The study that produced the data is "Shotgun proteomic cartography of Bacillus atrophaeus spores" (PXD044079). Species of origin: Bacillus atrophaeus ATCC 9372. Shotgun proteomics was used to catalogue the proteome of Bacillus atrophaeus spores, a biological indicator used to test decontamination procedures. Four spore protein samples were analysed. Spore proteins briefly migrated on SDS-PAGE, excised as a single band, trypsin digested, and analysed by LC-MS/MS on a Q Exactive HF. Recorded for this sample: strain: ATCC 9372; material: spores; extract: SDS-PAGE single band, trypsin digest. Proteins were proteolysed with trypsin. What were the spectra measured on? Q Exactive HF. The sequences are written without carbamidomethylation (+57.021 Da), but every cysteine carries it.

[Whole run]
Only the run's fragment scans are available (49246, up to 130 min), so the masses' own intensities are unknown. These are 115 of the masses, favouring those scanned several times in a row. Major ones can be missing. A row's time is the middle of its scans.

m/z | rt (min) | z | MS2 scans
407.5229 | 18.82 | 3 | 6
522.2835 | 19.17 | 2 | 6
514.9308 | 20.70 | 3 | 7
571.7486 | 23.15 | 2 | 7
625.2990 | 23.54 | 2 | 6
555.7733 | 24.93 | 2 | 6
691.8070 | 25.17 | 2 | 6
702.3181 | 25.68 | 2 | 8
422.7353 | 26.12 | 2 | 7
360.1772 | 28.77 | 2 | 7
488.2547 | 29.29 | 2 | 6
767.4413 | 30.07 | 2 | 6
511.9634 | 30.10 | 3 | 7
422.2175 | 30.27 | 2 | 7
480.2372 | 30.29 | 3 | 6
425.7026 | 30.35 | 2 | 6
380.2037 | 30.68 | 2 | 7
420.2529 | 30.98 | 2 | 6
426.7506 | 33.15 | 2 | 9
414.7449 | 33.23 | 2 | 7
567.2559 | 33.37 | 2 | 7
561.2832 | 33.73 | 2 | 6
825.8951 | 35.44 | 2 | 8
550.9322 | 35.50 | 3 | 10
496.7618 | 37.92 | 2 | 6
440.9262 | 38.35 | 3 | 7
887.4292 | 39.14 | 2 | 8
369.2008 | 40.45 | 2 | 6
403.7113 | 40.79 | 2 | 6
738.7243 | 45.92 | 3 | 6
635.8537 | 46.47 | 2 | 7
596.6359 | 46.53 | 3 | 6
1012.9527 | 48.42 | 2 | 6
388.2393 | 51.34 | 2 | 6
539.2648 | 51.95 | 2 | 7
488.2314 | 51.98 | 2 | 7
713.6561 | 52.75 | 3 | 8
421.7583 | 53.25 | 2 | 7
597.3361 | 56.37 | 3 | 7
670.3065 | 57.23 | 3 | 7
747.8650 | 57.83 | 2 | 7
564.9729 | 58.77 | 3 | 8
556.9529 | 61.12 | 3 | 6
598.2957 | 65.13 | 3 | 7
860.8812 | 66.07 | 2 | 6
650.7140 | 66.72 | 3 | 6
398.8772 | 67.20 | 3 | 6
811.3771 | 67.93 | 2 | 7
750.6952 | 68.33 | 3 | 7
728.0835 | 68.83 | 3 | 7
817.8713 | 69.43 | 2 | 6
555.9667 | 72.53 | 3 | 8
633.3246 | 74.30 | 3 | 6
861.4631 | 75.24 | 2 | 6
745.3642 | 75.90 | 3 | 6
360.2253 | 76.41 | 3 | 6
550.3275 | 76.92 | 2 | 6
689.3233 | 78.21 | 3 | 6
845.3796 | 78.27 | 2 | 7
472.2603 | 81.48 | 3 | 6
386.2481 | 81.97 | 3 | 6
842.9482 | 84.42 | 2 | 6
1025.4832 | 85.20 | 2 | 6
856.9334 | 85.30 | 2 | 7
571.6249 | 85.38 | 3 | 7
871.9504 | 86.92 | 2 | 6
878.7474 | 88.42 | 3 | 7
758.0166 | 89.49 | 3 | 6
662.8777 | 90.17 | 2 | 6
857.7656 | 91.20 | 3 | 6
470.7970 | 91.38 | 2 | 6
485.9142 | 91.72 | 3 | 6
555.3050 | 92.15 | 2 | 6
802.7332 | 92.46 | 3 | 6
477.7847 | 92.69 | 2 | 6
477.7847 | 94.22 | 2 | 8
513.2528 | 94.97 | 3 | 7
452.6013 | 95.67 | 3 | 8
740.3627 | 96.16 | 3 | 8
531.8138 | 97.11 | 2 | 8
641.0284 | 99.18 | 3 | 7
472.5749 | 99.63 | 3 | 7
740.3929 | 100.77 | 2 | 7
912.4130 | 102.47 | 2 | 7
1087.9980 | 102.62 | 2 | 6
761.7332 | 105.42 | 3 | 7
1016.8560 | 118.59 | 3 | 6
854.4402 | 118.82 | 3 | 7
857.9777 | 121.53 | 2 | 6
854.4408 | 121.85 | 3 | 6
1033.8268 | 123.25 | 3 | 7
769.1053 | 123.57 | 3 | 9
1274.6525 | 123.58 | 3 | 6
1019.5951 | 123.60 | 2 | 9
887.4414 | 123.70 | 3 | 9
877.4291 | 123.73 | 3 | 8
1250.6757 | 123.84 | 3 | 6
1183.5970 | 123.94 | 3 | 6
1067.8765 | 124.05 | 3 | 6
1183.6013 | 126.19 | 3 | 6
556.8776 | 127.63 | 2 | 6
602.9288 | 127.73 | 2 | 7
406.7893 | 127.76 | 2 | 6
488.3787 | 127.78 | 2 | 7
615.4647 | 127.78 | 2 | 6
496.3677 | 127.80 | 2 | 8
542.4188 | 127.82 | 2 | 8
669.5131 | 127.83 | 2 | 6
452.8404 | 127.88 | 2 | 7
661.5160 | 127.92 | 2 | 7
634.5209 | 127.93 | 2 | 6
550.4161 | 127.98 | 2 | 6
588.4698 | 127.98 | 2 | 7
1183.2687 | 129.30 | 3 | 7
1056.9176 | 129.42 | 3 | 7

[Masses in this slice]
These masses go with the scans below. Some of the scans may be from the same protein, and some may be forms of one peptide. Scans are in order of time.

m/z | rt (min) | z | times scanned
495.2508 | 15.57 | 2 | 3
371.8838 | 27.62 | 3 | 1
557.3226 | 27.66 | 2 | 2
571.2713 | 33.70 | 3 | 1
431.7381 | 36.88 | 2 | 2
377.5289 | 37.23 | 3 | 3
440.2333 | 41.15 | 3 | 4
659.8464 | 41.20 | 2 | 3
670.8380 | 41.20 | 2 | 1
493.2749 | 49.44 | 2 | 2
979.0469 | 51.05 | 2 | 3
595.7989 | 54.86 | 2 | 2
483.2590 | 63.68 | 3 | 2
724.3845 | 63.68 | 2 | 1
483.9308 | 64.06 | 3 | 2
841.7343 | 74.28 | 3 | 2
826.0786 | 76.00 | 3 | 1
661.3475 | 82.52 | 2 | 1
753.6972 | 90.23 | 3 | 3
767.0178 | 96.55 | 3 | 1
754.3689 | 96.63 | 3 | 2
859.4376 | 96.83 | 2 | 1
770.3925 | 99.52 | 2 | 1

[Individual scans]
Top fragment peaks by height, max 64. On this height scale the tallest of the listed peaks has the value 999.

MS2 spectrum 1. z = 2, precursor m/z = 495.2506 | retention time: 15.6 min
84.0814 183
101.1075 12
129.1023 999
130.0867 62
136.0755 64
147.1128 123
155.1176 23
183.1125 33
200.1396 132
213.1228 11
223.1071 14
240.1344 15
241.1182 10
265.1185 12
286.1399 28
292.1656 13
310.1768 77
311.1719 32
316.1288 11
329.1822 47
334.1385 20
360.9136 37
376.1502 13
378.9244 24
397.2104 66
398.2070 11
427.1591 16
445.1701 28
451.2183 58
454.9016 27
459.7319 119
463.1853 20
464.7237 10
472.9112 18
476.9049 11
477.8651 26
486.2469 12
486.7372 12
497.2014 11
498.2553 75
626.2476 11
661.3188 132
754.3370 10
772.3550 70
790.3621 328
Best candidate: AKEYTSYK - very high
From: Lipoprotein (BATR1942_21055, A0ABM5M4P2)
Marked peaks:
mz,ion
84.0814,imm(K-NH3)
101.1075,imm(K)
129.1023,y1-H2O
130.0867,y1-NH3
136.0755,imm(Y)
147.1128,y1
183.1125,b2-NH3
200.1396,b2
241.1182,y4-NH3^2+
265.1185,int(YT)
292.1656,y2-H2O
310.1768,y2
311.1719,b3-H2O
329.1822,b3
397.2104,y3
451.2183,y7-NH3^2+
459.7319,y7^2+
486.2469,precursor-H2O^2+
486.7372,precursor-NH3^2+
498.2553,y4
661.3188,y5
772.3550,y6-H2O
790.3621,y6

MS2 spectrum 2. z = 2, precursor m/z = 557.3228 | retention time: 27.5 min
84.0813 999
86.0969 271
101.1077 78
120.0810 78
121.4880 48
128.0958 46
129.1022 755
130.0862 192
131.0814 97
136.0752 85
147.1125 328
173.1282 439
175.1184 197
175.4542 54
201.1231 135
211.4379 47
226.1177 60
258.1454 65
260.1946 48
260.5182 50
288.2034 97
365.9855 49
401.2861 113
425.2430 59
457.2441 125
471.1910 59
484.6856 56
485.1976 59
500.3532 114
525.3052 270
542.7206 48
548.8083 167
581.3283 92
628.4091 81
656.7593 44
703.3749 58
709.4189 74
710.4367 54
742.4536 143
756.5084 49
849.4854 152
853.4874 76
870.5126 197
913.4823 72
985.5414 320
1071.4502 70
Best candidate: KDQNQVILR - very high
From: Lipoprotein (BATR1942_21055, A0ABM5M4P2)
Marked peaks:
mz,ion
84.0813,imm(K-NH3)
86.0969,imm(L/I)
101.1077,a1
175.1184,y1
226.1177,b2-H2O
288.2034,y2
401.2861,y3
500.3532,y4
548.8083,precursor-NH3^2+
628.4091,y5
742.4536,y6
853.4874,y7-NH3
870.5126,y7
985.5414,y8

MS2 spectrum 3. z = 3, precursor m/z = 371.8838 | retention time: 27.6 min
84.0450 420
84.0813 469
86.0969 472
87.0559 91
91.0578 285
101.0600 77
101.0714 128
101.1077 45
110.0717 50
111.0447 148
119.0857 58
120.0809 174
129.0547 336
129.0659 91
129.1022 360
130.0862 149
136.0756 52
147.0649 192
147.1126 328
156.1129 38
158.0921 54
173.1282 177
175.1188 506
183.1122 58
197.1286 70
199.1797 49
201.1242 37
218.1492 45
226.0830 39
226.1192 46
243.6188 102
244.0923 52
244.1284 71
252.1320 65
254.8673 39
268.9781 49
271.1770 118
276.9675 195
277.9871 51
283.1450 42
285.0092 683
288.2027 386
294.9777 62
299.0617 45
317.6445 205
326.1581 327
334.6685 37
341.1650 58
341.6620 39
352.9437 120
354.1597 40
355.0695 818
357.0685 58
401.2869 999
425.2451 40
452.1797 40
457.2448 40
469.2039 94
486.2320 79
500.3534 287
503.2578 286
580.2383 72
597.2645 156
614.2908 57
The same neutral mass as scan 2, at another charge and at about the same time. Recurring here: that scan's y1, y2, y3 and y4.
Best candidate: KDQNQVILR - very high
From: Lipoprotein (BATR1942_21055, A0ABM5M4P2)
Marked peaks:
mz,ion
84.0450,imm(Q-NH3)
84.0813,imm(K-NH3)
86.0969,imm(L/I)
87.0559,imm(N)
101.0714,imm(Q)
101.1077,a1
158.0921,y1-NH3
175.1188,y1
226.1192,b2-H2O
243.6188,b4^2+
244.1284,b2
271.1770,y2-NH3
288.2027,y2
401.2869,y3
469.2039,b4-NH3
486.2320,b4
500.3534,y4
597.2645,b5-NH3
614.2908,b5

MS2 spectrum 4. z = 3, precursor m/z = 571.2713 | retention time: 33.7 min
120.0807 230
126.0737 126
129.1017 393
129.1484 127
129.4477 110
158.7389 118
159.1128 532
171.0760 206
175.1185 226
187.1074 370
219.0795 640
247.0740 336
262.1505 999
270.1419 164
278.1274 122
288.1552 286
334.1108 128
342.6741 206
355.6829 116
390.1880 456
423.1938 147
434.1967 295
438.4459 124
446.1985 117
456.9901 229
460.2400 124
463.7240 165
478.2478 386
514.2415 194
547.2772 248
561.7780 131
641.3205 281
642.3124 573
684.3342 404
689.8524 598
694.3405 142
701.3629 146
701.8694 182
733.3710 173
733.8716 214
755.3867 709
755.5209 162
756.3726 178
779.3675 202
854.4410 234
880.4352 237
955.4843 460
Best candidate: DMSPSSVKVM(+15.99)DTDRK - high
From: Lipoprotein (BATR1942_21055, A0ABM5M4P2)
Marked peaks:
mz,ion
129.1017,y1-H2O
219.0795,a2
247.0740,b2
334.1108,b3
460.2400,y12^3+
641.3205,y11^2+
689.8524,y12^2+
733.3710,y13^2+
733.8716,y13^2+ 13C
880.4352,y7

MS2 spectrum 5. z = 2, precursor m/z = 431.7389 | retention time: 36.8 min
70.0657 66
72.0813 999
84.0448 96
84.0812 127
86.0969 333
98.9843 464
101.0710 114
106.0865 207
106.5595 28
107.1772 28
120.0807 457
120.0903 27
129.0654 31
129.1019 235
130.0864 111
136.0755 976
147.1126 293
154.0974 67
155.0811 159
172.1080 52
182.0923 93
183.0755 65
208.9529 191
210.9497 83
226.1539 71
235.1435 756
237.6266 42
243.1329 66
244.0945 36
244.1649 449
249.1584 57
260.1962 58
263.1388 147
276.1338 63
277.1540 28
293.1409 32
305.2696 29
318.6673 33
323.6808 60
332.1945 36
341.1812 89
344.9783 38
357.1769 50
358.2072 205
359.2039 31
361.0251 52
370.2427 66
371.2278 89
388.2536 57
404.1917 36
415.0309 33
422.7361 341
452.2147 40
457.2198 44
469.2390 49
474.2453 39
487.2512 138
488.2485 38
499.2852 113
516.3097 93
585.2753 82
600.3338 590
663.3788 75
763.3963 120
Best candidate: VYLENPK - very high
From: Lipoprotein (BATR1942_21055, A0ABM5M4P2)
Marked peaks:
mz,ion
70.0657,imm(P)
72.0813,imm(V)
84.0448,imm(E-H2O)
84.0812,imm(K-NH3)
86.0969,imm(L/I)
129.1019,y1-H2O
130.0864,y1-NH3
136.0755,imm(Y)
147.1126,y1
226.1539,y2-H2O
235.1435,a2
243.1329,int(LE)
244.0945,int(EN)
244.1649,y2
249.1584,int(YL-CO)
263.1388,b2
277.1540,int(YL)
341.1812,y3-NH3
357.1769,int(LEN)
358.2072,y3
469.2390,y4-H2O
487.2512,y4
600.3338,y5
763.3963,y6

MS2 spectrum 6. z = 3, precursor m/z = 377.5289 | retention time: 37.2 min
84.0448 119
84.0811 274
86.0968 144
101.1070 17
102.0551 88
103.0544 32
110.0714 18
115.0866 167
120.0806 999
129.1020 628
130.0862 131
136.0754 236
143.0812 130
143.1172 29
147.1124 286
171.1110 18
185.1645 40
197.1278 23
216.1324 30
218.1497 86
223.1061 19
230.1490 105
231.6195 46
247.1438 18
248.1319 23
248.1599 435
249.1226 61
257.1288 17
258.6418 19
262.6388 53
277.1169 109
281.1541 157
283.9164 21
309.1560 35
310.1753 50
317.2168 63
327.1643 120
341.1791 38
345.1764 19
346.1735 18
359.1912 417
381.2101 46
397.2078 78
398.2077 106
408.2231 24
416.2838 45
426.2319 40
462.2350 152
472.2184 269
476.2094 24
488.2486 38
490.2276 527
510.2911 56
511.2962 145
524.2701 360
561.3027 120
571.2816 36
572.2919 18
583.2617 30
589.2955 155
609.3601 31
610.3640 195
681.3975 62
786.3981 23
Best candidate: ESKYVFETK - very high
From: Lipoprotein (BATR1942_21055, A0ABM5M4P2)
Marked peaks:
mz,ion
84.0448,imm(E-H2O)
84.0811,imm(K-NH3)
101.1070,imm(K)
102.0551,a1
120.0806,imm(F)
129.1020,y1-H2O
130.0862,y1-NH3
136.0754,imm(Y)
147.1124,y1
216.1324,int(SK)
230.1490,y2-H2O
247.1438,int(VF)
248.1599,y2
249.1226,int(FE-CO)
262.6388,y4^2+
277.1169,int(FE)
327.1643,b3-H2O
345.1764,b3
359.1912,y3-H2O
490.2276,b4-H2O
524.2701,y4
589.2955,b5-H2O
786.3981,y6

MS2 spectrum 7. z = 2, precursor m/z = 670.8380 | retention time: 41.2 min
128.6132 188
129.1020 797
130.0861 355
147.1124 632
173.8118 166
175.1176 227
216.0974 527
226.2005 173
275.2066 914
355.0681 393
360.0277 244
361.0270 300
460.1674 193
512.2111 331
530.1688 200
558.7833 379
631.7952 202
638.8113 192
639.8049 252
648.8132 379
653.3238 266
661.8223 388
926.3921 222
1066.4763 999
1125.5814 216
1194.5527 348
Best candidate: SQEDVVTGLDKK with a sodium ion in place of a proton (+21.982 Da); the site is not settled - low
From: Lipoprotein (BATR1942_21055, A0ABM5M4P2), if the peptide is right
Marked peaks:
mz,ion
129.1020,y1-H2O
130.0861,y1-NH3
147.1124,y1
216.0974,b2
275.2066,y2
460.1674,b4
661.8223,precursor-H2O^2+
1066.4763,b10
1125.5814,y10
1194.5527,b11

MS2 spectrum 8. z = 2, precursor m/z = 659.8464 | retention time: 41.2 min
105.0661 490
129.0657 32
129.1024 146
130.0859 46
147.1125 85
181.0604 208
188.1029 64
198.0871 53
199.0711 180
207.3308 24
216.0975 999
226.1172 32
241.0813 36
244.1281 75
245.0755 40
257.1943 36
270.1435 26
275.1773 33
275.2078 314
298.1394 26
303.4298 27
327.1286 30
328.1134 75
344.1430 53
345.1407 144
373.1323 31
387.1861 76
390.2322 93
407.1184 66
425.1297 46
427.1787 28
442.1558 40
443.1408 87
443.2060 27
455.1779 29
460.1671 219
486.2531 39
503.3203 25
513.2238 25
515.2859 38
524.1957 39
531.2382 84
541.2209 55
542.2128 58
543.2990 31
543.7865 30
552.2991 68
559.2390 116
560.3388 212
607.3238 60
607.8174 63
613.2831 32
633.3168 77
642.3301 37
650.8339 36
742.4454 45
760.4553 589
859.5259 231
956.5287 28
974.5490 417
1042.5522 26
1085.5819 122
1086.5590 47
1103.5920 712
Best candidate: SQEDVVTGLDKK - very high
From: Lipoprotein (BATR1942_21055, A0ABM5M4P2)
Marked peaks:
mz,ion
129.1024,y1-H2O
130.0859,y1-NH3
147.1125,y1
188.1029,a2
198.0871,b2-H2O
199.0711,b2-NH3
216.0975,b2
244.1281,int(DK)
245.0755,int(ED)
257.1943,y2-H2O
275.2078,y2
327.1286,b3-H2O
328.1134,b3-NH3
344.1430,int(EDV)
345.1407,b3
373.1323,int(QED)
387.1861,int(TGLD)
390.2322,y3
442.1558,b4-H2O
443.1408,b4-NH3
460.1671,b4
503.3203,y4
531.2382,a5
541.2209,b5-H2O
542.2128,b5-NH3
543.2990,y10-H2O^2+
543.7865,y10-NH3^2+
552.2991,y10^2+
559.2390,b5
560.3388,y5
607.3238,y11-H2O^2+
607.8174,y11-NH3^2+
650.8339,precursor-H2O^2+
742.4454,y7-H2O
760.4553,y7
859.5259,y8
974.5490,y9
1085.5819,y10-H2O
1086.5590,y10-NH3
1103.5920,y10

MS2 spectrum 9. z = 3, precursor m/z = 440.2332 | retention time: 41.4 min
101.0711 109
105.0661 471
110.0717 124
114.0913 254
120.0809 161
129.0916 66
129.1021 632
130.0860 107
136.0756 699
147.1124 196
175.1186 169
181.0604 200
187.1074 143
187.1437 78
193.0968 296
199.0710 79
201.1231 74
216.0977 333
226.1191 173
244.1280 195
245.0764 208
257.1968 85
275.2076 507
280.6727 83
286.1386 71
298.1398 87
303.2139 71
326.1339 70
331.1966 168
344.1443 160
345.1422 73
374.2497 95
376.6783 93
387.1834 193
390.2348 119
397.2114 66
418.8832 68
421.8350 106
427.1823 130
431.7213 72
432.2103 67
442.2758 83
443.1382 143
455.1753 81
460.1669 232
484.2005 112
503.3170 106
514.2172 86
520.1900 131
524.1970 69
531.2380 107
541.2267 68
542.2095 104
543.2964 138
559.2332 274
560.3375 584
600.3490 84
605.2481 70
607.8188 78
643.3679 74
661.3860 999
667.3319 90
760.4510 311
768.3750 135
The same neutral mass as scan 8, in a different charge state and at about the same time. The peaks in common include that scan's b4, b5, y1, y2, y3, y4, y5 and y7.
Best candidate: SQEDVVTGLDKK - very high
From: Lipoprotein (BATR1942_21055, A0ABM5M4P2)
Marked peaks:
mz,ion
101.0711,imm(Q)
129.1021,y1-H2O
130.0860,y1-NH3
147.1124,y1
187.1074,y3-NH3^2+
199.0710,b2-NH3
201.1231,int(VT)
216.0977,b2
244.1280,int(DK)
245.0764,int(ED)
257.1968,y2-H2O
275.2076,y2
280.6727,y5^2+
286.1386,int(GLD)
326.1339,int(EDV-H2O)
331.1966,y6^2+
344.1443,int(EDV)
345.1422,b3
387.1834,int(TGLD)
390.2348,y3
443.1382,b4-NH3
460.1669,b4
503.3170,y4
531.2380,a5
541.2267,b5-H2O
542.2095,b5-NH3
543.2964,y10-H2O^2+
559.2332,b5
560.3375,y5
607.8188,y11-NH3^2+
643.3679,y6-H2O
661.3860,y6
760.4510,y7

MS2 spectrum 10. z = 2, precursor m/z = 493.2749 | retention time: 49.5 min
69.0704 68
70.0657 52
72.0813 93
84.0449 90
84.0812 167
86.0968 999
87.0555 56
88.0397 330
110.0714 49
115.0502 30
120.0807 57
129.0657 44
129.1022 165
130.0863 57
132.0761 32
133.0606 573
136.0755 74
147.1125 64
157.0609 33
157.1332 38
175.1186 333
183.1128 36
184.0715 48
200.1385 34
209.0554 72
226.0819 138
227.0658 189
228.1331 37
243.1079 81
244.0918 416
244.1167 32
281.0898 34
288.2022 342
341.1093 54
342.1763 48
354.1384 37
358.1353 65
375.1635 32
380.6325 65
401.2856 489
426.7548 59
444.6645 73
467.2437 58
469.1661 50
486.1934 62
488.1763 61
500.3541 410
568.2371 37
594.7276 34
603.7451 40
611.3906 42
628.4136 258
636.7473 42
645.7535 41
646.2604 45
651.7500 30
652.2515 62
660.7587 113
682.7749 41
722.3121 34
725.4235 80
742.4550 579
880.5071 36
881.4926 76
Against scan 3, this peptide measures about 128.09 Da lighter. Shared peaks include that scan's y1, y2, y3 and y4. Moved by the same mass: scan 3's b4 to 358.1353 (b3 here), b5 to 486.1934 (b4 here).
Best candidate: DQNQVILR - very high
From: Lipoprotein (BATR1942_21055, A0ABM5M4P2)
Marked peaks:
mz,ion
72.0813,imm(V)
84.0449,imm(Q-NH3)
86.0968,imm(L/I)
87.0555,imm(N)
88.0397,a1
175.1186,y1
200.1385,int(QV-CO)
226.0819,b2-H2O
227.0658,b2-NH3
228.1331,int(QV)
243.1079,int(QN)
244.0918,b2
288.2022,y2
341.1093,b3-NH3
342.1763,int(NQV)
358.1353,b3
401.2856,y3
469.1661,b4-NH3
486.1934,b4
500.3541,y4
568.2371,b5-NH3
611.3906,y5-NH3
628.4136,y5
725.4235,y6-NH3
742.4550,y6

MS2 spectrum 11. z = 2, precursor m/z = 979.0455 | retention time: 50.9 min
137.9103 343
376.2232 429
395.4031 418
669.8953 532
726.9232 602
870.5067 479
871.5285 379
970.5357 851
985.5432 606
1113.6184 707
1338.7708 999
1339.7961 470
Best candidate: VYLENPKKDQNQVILR - high
From: Lipoprotein (BATR1942_21055, A0ABM5M4P2)
Marked peaks:
mz,ion
376.2232,b3
669.8953,y11^2+
726.9232,y12^2+
870.5067,y7
970.5357,precursor-NH3^2+
985.5432,y8
1113.6184,y9
1338.7708,y11

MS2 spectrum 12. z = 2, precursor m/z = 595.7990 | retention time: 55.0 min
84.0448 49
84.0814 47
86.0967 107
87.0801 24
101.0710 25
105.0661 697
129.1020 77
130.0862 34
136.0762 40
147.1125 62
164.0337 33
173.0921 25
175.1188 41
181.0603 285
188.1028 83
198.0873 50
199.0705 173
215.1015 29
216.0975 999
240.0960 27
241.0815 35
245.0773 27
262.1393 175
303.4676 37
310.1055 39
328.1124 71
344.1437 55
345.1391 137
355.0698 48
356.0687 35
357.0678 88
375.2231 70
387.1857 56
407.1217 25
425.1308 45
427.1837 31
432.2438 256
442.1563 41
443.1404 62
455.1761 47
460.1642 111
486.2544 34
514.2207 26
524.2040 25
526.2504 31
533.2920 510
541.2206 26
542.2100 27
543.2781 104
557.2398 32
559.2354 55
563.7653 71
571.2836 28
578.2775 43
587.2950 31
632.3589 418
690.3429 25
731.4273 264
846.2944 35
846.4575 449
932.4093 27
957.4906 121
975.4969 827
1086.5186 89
Relative to scan 9, this peptide measures about 128.09 Da lighter. Recurring here: scan 9's b2, b3, b4, b5 and y1. Moved by the same mass: scan 9's y3 to 262.1393 (y2 here), y4 to 375.2231 (y3 here), y5 to 432.2438 (y4 here), y6 to 533.2920 (y5 here), y7 to 632.3589 (y6 here).
Best candidate: SQEDVVTGLDK - very high
From: Lipoprotein (BATR1942_21055, A0ABM5M4P2)
Marked peaks:
mz,ion
84.0448,imm(E-H2O)
84.0814,imm(K-NH3)
86.0967,imm(L/I)
101.0710,imm(Q)
129.1020,y1-H2O
130.0862,y1-NH3
147.1125,y1
188.1028,a2
198.0873,b2-H2O
199.0705,b2-NH3
215.1015,int(DV)
216.0975,b2
245.0773,int(ED)
262.1393,y2
328.1124,b3-NH3
344.1437,int(EDV)
345.1391,b3
375.2231,y3
387.1857,int(TGLD)
432.2438,y4
442.1563,b4-H2O
443.1404,b4-NH3
460.1642,b4
533.2920,y5
541.2206,b5-H2O
542.2100,b5-NH3
543.2781,y10-H2O^2+
559.2354,b5
632.3589,y6
731.4273,y7
846.4575,y8
957.4906,y9-H2O
975.4969,y9

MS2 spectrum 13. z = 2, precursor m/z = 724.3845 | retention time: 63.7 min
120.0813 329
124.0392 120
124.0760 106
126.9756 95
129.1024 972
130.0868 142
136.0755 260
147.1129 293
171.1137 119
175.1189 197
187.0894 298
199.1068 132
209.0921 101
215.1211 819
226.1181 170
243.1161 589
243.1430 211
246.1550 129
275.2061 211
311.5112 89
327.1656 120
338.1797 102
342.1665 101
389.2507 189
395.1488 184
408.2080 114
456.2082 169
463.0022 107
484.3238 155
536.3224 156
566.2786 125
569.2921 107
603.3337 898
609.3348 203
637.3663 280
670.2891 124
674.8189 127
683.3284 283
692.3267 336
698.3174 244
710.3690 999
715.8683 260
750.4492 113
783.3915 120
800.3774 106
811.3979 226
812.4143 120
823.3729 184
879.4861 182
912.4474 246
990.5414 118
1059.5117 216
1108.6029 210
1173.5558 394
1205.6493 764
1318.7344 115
Best candidate: unassigned

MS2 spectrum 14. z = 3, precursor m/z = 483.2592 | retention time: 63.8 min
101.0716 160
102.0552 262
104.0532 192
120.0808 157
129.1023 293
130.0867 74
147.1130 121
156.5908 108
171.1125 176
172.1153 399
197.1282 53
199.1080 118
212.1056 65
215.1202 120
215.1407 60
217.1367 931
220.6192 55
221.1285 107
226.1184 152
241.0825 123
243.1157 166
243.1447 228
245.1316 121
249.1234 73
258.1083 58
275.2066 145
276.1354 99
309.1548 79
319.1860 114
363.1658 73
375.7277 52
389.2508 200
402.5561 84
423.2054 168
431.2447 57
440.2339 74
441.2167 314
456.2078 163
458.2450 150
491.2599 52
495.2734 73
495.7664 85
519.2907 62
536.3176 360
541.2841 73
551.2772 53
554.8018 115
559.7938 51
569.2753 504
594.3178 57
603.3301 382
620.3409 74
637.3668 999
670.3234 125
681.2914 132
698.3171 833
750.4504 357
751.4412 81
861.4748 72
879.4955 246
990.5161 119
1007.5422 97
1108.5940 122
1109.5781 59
Best candidate: unidentified

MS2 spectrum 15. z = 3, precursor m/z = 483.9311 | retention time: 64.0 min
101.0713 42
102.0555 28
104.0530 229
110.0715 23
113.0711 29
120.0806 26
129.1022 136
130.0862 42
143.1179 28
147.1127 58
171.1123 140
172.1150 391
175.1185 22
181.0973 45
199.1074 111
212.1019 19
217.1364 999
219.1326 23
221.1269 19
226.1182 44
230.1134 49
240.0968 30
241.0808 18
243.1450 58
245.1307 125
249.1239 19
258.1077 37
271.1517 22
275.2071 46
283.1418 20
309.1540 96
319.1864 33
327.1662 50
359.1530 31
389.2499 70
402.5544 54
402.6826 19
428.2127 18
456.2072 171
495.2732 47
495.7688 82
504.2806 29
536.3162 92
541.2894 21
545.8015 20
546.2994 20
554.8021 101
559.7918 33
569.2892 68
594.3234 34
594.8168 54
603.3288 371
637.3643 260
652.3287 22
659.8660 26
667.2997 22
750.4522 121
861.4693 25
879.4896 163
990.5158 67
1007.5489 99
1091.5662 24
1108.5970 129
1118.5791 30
Best candidate: MLPTQEITFNKK - very high
From: Lipoprotein (BATR1942_21055, A0ABM5M4P2)
Marked peaks:
mz,ion
101.0713,imm(Q)
102.0555,imm(E)
104.0530,imm(M)
120.0806,imm(F)
129.1022,y1-H2O
130.0862,y1-NH3
147.1127,y1
171.1123,int(PT-CO)
181.0973,int(PT-H2O)
199.1074,int(PT)
212.1019,int(TQ-H2O)
217.1364,a2
221.1269,int(TF-CO)
230.1134,int(TQ)
240.0968,int(QE-H2O)
243.1450,int(NK)
245.1307,b2
249.1239,int(TF)
258.1077,int(QE)
275.2071,y2
309.1540,int(PTQ-H2O)
319.1864,y5^2+
327.1662,int(PTQ)
359.1530,int(TQE)
389.2499,y3
402.5544,y10^3+
456.2072,int(PTQE)
495.2732,y8-H2O^2+
495.7688,y8-NH3^2+
504.2806,y8^2+
536.3162,y4
545.8015,y9-H2O^2+
546.2994,y9-H2O^2+ 13C
554.8021,y9^2+
569.2892,int(PTQEI)
594.3234,y10-H2O^2+
594.8168,y10-NH3^2+
603.3288,y10^2+
637.3643,y5
659.8660,y11^2+
750.4522,y6
879.4896,y7
990.5158,y8-NH3
1007.5489,y8
1091.5662,y9-NH3
1108.5970,y9

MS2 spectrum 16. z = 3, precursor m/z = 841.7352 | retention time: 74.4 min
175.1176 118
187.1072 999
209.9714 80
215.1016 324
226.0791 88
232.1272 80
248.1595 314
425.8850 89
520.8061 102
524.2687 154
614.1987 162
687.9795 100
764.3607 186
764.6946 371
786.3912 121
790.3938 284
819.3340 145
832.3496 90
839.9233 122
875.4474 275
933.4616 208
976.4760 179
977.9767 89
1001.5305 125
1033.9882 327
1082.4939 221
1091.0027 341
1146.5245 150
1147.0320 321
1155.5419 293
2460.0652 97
Compared with scan 6, this peptide measures about 1392.62 Da heavier. The peaks in common include scan 6's y2, y4 and y6.
Best candidate: DVQNDSDAVFSSKESKYVFETK - very high
From: Lipoprotein (BATR1942_21055, A0ABM5M4P2)
Marked peaks:
mz,ion
187.1072,a2
215.1016,b2
248.1595,y2
524.2687,y4
786.3912,y6
790.3938,y13^2+
839.9233,y14^2+
875.4474,y15^2+
976.4760,y17^2+
1001.5305,y8
1033.9882,y18^2+
1082.4939,y19-NH3^2+
1091.0027,y19^2+
1146.5245,y20-NH3^2+
1147.0320,y20-NH3^2+ 13C

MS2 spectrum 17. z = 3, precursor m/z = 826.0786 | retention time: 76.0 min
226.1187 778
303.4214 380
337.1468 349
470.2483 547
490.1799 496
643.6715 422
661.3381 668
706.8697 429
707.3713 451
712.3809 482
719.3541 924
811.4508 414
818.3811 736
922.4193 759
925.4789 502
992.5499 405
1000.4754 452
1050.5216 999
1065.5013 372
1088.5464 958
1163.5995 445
Best candidate: AKM(+15.99)TIETGSEPQVYNVEIWHK - high
From: Lipoprotein (BATR1942_21055, A0ABM5M4P2)
Marked peaks:
mz,ion
470.2483,y3
706.8697,y11^2+
707.3713,y11^2+ 13C
712.3809,y5
811.4508,y6
925.4789,y7
1088.5464,y8

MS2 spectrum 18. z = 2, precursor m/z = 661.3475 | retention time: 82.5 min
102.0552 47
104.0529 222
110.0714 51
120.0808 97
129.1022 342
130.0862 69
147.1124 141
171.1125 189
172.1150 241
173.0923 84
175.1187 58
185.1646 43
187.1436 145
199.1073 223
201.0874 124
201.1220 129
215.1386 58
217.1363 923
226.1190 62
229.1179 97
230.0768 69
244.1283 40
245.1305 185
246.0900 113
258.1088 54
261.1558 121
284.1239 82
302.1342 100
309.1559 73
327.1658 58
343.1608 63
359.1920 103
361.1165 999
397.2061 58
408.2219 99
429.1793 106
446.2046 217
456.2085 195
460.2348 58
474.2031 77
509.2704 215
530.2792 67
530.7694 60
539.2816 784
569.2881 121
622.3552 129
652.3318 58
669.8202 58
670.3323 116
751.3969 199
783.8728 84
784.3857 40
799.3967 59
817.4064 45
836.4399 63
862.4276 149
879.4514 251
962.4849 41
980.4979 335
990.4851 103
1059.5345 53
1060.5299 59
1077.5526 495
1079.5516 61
Against scan 15, the neutral mass is about 128.09 Da lighter. Recurring here: that scan's b2 and y1. Shifted by that mass: that scan's y3 to 261.1558 (y2 here), y4 to 408.2219 (y3 here), y5 to 509.2704 (y4 here), y6 to 622.3552 (y5 here), y7 to 751.3969 (y6 here).
Best candidate: MLPTQEITFNK - very high
From: Lipoprotein (BATR1942_21055, A0ABM5M4P2)
Marked peaks:
mz,ion
102.0552,imm(E)
104.0529,imm(M)
120.0808,imm(F)
129.1022,y1-H2O
130.0862,y1-NH3
147.1124,y1
171.1125,int(PT-CO)
187.1436,int(IT-CO)
199.1073,int(PT)
215.1386,int(IT)
217.1363,a2
244.1283,y2-NH3
245.1305,b2
258.1088,int(QE)
261.1558,y2
309.1559,int(PTQ-H2O)
327.1658,int(PTQ)
408.2219,y3
456.2085,int(PTQE)
509.2704,y4
530.2792,y9-H2O^2+
530.7694,y9-NH3^2+
539.2816,y9^2+
569.2881,int(PTQEI)
622.3552,y5
652.3318,precursor-H2O^2+
751.3969,y6
862.4276,y7-NH3
879.4514,y7
962.4849,y8-H2O
980.4979,y8
1059.5345,y9-H2O
1060.5299,y9-NH3
1077.5526,y9

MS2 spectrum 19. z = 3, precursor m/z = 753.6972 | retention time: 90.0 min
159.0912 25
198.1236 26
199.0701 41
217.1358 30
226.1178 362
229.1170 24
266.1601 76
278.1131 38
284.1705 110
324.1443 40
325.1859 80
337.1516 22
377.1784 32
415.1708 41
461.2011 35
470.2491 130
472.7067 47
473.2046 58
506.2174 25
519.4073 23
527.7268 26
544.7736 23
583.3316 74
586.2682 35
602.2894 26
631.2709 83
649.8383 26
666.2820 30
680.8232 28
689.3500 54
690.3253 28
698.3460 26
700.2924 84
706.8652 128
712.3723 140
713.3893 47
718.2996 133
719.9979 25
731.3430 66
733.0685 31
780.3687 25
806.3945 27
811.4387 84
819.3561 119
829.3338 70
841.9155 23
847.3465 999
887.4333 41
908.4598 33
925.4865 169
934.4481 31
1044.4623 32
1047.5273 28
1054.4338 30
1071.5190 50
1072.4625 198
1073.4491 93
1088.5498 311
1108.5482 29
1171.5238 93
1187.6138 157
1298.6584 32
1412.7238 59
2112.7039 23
Best candidate: M(+15.99)TIE(-18.01)TGSEPQVYNVEIWHK - low; else M(+15.99)T(-18.01)IETGSEPQVYNVEIWHK - very low; else M(+15.99)TIET(-18.01)GSEPQVYNVEIWHK - very low; else M(+15.99)TIETGS(-18.01)EPQVYNVEIWHK - very low
The fragments leave the site open.
From: Lipoprotein (BATR1942_21055, A0ABM5M4P2)
Marked peaks (top candidate):
mz,ion
159.0912,imm(W)
198.1236,int(PQ-CO)
226.1178,int(PQ)
229.1170,int(VE)
266.1601,y2-H2O
278.1131,int(YN)
284.1705,y2
324.1443,int(WH)
325.1859,int(PQV)
377.1784,int(VYN)
470.2491,y3
473.2046,b4
544.7736,y8^2+
583.3316,y4
602.2894,int(PQVYN)
631.2709,b6
698.3460,y11-NH3^2+
700.2924,b7-H2O
706.8652,y11^2+
712.3723,y5
718.2996,b7
806.3945,y13-NH3^2+
811.4387,y6
819.3561,a8
829.3338,b8-H2O
847.3465,b8
908.4598,y7-NH3
925.4865,y7
1044.4623,a10
1054.4338,b10-H2O
1071.5190,y8-NH3
1072.4625,b10
1088.5498,y8
1171.5238,b11
1187.6138,y9
1298.6584,y10-NH3
1412.7238,y11

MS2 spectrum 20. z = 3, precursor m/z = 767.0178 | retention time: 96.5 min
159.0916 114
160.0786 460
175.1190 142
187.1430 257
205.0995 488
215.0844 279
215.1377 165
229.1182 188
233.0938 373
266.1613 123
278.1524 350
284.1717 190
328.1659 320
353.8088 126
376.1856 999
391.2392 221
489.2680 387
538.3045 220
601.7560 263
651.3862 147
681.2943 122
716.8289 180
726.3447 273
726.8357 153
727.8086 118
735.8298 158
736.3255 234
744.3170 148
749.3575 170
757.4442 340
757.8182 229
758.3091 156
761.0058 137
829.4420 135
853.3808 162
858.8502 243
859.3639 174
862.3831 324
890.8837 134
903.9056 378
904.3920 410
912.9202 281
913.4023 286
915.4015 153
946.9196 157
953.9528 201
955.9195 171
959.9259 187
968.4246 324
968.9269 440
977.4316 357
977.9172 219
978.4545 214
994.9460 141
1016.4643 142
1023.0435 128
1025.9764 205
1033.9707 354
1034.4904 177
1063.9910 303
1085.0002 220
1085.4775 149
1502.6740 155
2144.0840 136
Best candidate: MTIETGSEPQVYNVEIWHK with a calcium ion in place of two protons (+37.947 Da) (unlocalised) - low
From: Lipoprotein (BATR1942_21055, A0ABM5M4P2), if the peptide is right
Marked peaks:
mz,ion
159.0916,imm(W)
205.0995,a2
215.0844,b2-H2O
233.0938,b2
266.1613,y2-H2O
284.1717,y2
328.1659,b3-H2O
761.0058,precursor-H2O^3+
853.3808,y14-H2O^2+
862.3831,y14^2+
903.9056,y15-H2O^2+
904.3920,y15-NH3^2+
912.9202,y15^2+
968.4246,y16-H2O^2+
968.9269,y16-NH3^2+
977.4316,y16^2+
1033.9707,y17^2+

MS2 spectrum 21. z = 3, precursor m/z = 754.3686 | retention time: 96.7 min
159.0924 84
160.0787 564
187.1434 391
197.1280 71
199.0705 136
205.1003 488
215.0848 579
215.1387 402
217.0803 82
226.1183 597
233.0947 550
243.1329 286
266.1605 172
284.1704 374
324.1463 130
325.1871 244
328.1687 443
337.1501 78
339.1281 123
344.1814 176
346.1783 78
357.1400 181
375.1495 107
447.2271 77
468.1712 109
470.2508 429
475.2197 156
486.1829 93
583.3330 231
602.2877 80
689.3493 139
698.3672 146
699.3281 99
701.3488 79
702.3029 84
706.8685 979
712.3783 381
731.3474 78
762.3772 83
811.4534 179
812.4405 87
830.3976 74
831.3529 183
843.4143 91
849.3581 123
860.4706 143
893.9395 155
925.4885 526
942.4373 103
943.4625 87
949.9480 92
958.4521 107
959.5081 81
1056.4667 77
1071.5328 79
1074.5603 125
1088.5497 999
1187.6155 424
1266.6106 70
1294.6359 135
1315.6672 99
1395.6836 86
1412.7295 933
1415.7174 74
Against scan 17, the neutral mass is about 215.13 Da lighter. Recurring here: that scan's y3, y5, y7, y8 and y11^2+.
Best candidate: MTIETGSEPQVYNVEIWHK - very high
From: Lipoprotein (BATR1942_21055, A0ABM5M4P2)
Marked peaks:
mz,ion
159.0924,imm(W)
187.1434,int(TI-CO)
197.1280,int(TI-H2O)
199.0705,int(SE-H2O)
205.1003,a2
215.0848,b2-H2O
215.1387,int(TI)
217.0803,int(SE)
226.1183,int(PQ)
233.0947,b2
243.1329,int(IE)
266.1605,y2-H2O
284.1704,y2
324.1463,int(WH)
325.1871,int(PQV)
328.1687,b3-H2O
344.1814,int(TIE)
346.1783,b3
375.1495,int(ETGS)
447.2271,a4
470.2508,y3
475.2197,b4
583.3330,y4
602.2877,int(PQVYN)
702.3029,b7-H2O
706.8685,y11^2+
712.3783,y5
762.3772,y12-H2O^2+
831.3529,b8-H2O
843.4143,y14^2+
849.3581,b8
893.9395,y15^2+
925.4885,y7
949.9480,y16-NH3^2+
958.4521,y16^2+
1056.4667,b10-H2O
1071.5328,y8-NH3
1088.5497,y8
1187.6155,y9
1315.6672,y10
1412.7295,y11

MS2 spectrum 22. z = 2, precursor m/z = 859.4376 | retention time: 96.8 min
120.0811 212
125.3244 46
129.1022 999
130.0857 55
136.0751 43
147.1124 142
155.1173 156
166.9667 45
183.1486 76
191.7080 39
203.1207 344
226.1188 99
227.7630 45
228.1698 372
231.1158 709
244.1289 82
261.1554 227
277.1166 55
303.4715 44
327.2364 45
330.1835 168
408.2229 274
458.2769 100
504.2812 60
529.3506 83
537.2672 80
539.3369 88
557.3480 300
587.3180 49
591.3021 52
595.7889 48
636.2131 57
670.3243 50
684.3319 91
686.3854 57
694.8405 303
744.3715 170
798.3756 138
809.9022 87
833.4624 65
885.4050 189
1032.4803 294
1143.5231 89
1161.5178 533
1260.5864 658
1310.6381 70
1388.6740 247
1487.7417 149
Best candidate: VMVKVEFSNFEFNK - very high
From: Lipoprotein (BATR1942_21055, A0ABM5M4P2)
Marked peaks:
mz,ion
120.0811,imm(F)
129.1022,y1-H2O
130.0857,y1-NH3
147.1124,y1
203.1207,a2
228.1698,int(VK)
231.1158,b2
244.1289,y2-NH3
261.1554,y2
277.1166,int(EF)
327.2364,int(VKV)
330.1835,b3
408.2229,y3
458.2769,b4
504.2812,int(KVEF)
529.3506,a5
537.2672,y4
539.3369,b5-H2O
557.3480,b5
591.3021,b10^2+
684.3319,y5
686.3854,b6
694.8405,y11^2+
744.3715,y12^2+
798.3756,y6
809.9022,y13^2+
833.4624,b7
885.4050,y7
1032.4803,y8
1143.5231,y9-H2O
1161.5178,y9
1260.5864,y10
1310.6381,b11
1388.6740,y11
1487.7417,y12

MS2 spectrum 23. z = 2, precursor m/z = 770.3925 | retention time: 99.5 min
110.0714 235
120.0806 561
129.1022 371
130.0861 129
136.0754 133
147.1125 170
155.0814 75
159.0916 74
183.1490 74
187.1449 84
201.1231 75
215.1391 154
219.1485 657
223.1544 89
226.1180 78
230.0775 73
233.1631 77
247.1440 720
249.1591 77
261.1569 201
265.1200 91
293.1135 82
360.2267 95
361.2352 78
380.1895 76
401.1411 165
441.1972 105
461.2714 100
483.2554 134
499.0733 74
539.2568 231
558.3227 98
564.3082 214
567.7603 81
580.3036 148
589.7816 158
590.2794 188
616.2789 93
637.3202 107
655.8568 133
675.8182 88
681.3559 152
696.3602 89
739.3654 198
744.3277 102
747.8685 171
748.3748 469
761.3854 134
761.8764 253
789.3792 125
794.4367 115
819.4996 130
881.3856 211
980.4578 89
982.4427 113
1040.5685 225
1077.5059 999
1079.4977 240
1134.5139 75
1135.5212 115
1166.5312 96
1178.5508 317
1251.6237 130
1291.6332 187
Best candidate: unidentified

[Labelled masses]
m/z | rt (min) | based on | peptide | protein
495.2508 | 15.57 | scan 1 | AKEYTSYK | Lipoprotein (A0ABM5M4P2)
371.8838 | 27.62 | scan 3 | KDQNQVILR | Lipoprotein (A0ABM5M4P2)
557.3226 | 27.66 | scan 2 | KDQNQVILR | Lipoprotein (A0ABM5M4P2)
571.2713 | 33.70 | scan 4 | DMSPSSVKVM(+15.99)DTDRK | Lipoprotein (A0ABM5M4P2)
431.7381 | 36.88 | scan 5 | VYLENPK | Lipoprotein (A0ABM5M4P2)
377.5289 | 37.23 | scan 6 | ESKYVFETK | Lipoprotein (A0ABM5M4P2)
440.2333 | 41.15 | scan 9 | SQEDVVTGLDKK | Lipoprotein (A0ABM5M4P2)
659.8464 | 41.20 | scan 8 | SQEDVVTGLDKK | Lipoprotein (A0ABM5M4P2)
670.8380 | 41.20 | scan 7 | SQEDVVTGLDKK with a sodium ion in place of a proton (+21.982 Da) (unlocalised) (only a guess) | Lipoprotein (A0ABM5M4P2), if the peptide is right
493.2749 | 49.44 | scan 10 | DQNQVILR | Lipoprotein (A0ABM5M4P2)
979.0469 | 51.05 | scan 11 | VYLENPKKDQNQVILR | Lipoprotein (A0ABM5M4P2)
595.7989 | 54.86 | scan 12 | SQEDVVTGLDK | Lipoprotein (A0ABM5M4P2)
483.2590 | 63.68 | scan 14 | unknown | -
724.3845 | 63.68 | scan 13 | unknown | -
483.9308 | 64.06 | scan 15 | MLPTQEITFNKK | Lipoprotein (A0ABM5M4P2)
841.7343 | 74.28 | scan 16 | DVQNDSDAVFSSKESKYVFETK | Lipoprotein (A0ABM5M4P2)
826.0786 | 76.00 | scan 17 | AKM(+15.99)TIETGSEPQVYNVEIWHK | Lipoprotein (A0ABM5M4P2)
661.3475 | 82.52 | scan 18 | MLPTQEITFNK | Lipoprotein (A0ABM5M4P2)
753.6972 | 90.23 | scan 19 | M(+15.99)TIE(-18.01)TGSEPQVYNVEIWHK (site uncertain) | Lipoprotein (A0ABM5M4P2)
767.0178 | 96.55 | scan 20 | MTIETGSEPQVYNVEIWHK and a calcium ion in place of two protons (+37.947 Da), position not fixed by the fragments (only a guess) | Lipoprotein (A0ABM5M4P2), if the peptide is right
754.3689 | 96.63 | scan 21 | MTIETGSEPQVYNVEIWHK | Lipoprotein (A0ABM5M4P2)
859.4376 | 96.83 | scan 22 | VMVKVEFSNFEFNK | Lipoprotein (A0ABM5M4P2)
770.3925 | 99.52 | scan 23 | unknown | -

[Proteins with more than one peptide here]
- Scans 1, 2, 3, 4, 5, 6, 8, 9, 10, 11, 12, 15, 16, 17, 18, 19, 21 and 22: 15 peptides of Lipoprotein (BATR1942_21055, A0ABM5M4P2). These scans cover residues 25-44, 47-67, 74-89, 127-148 and 156-196 of its 335 residues. Scans 7 and 20 may belong here too.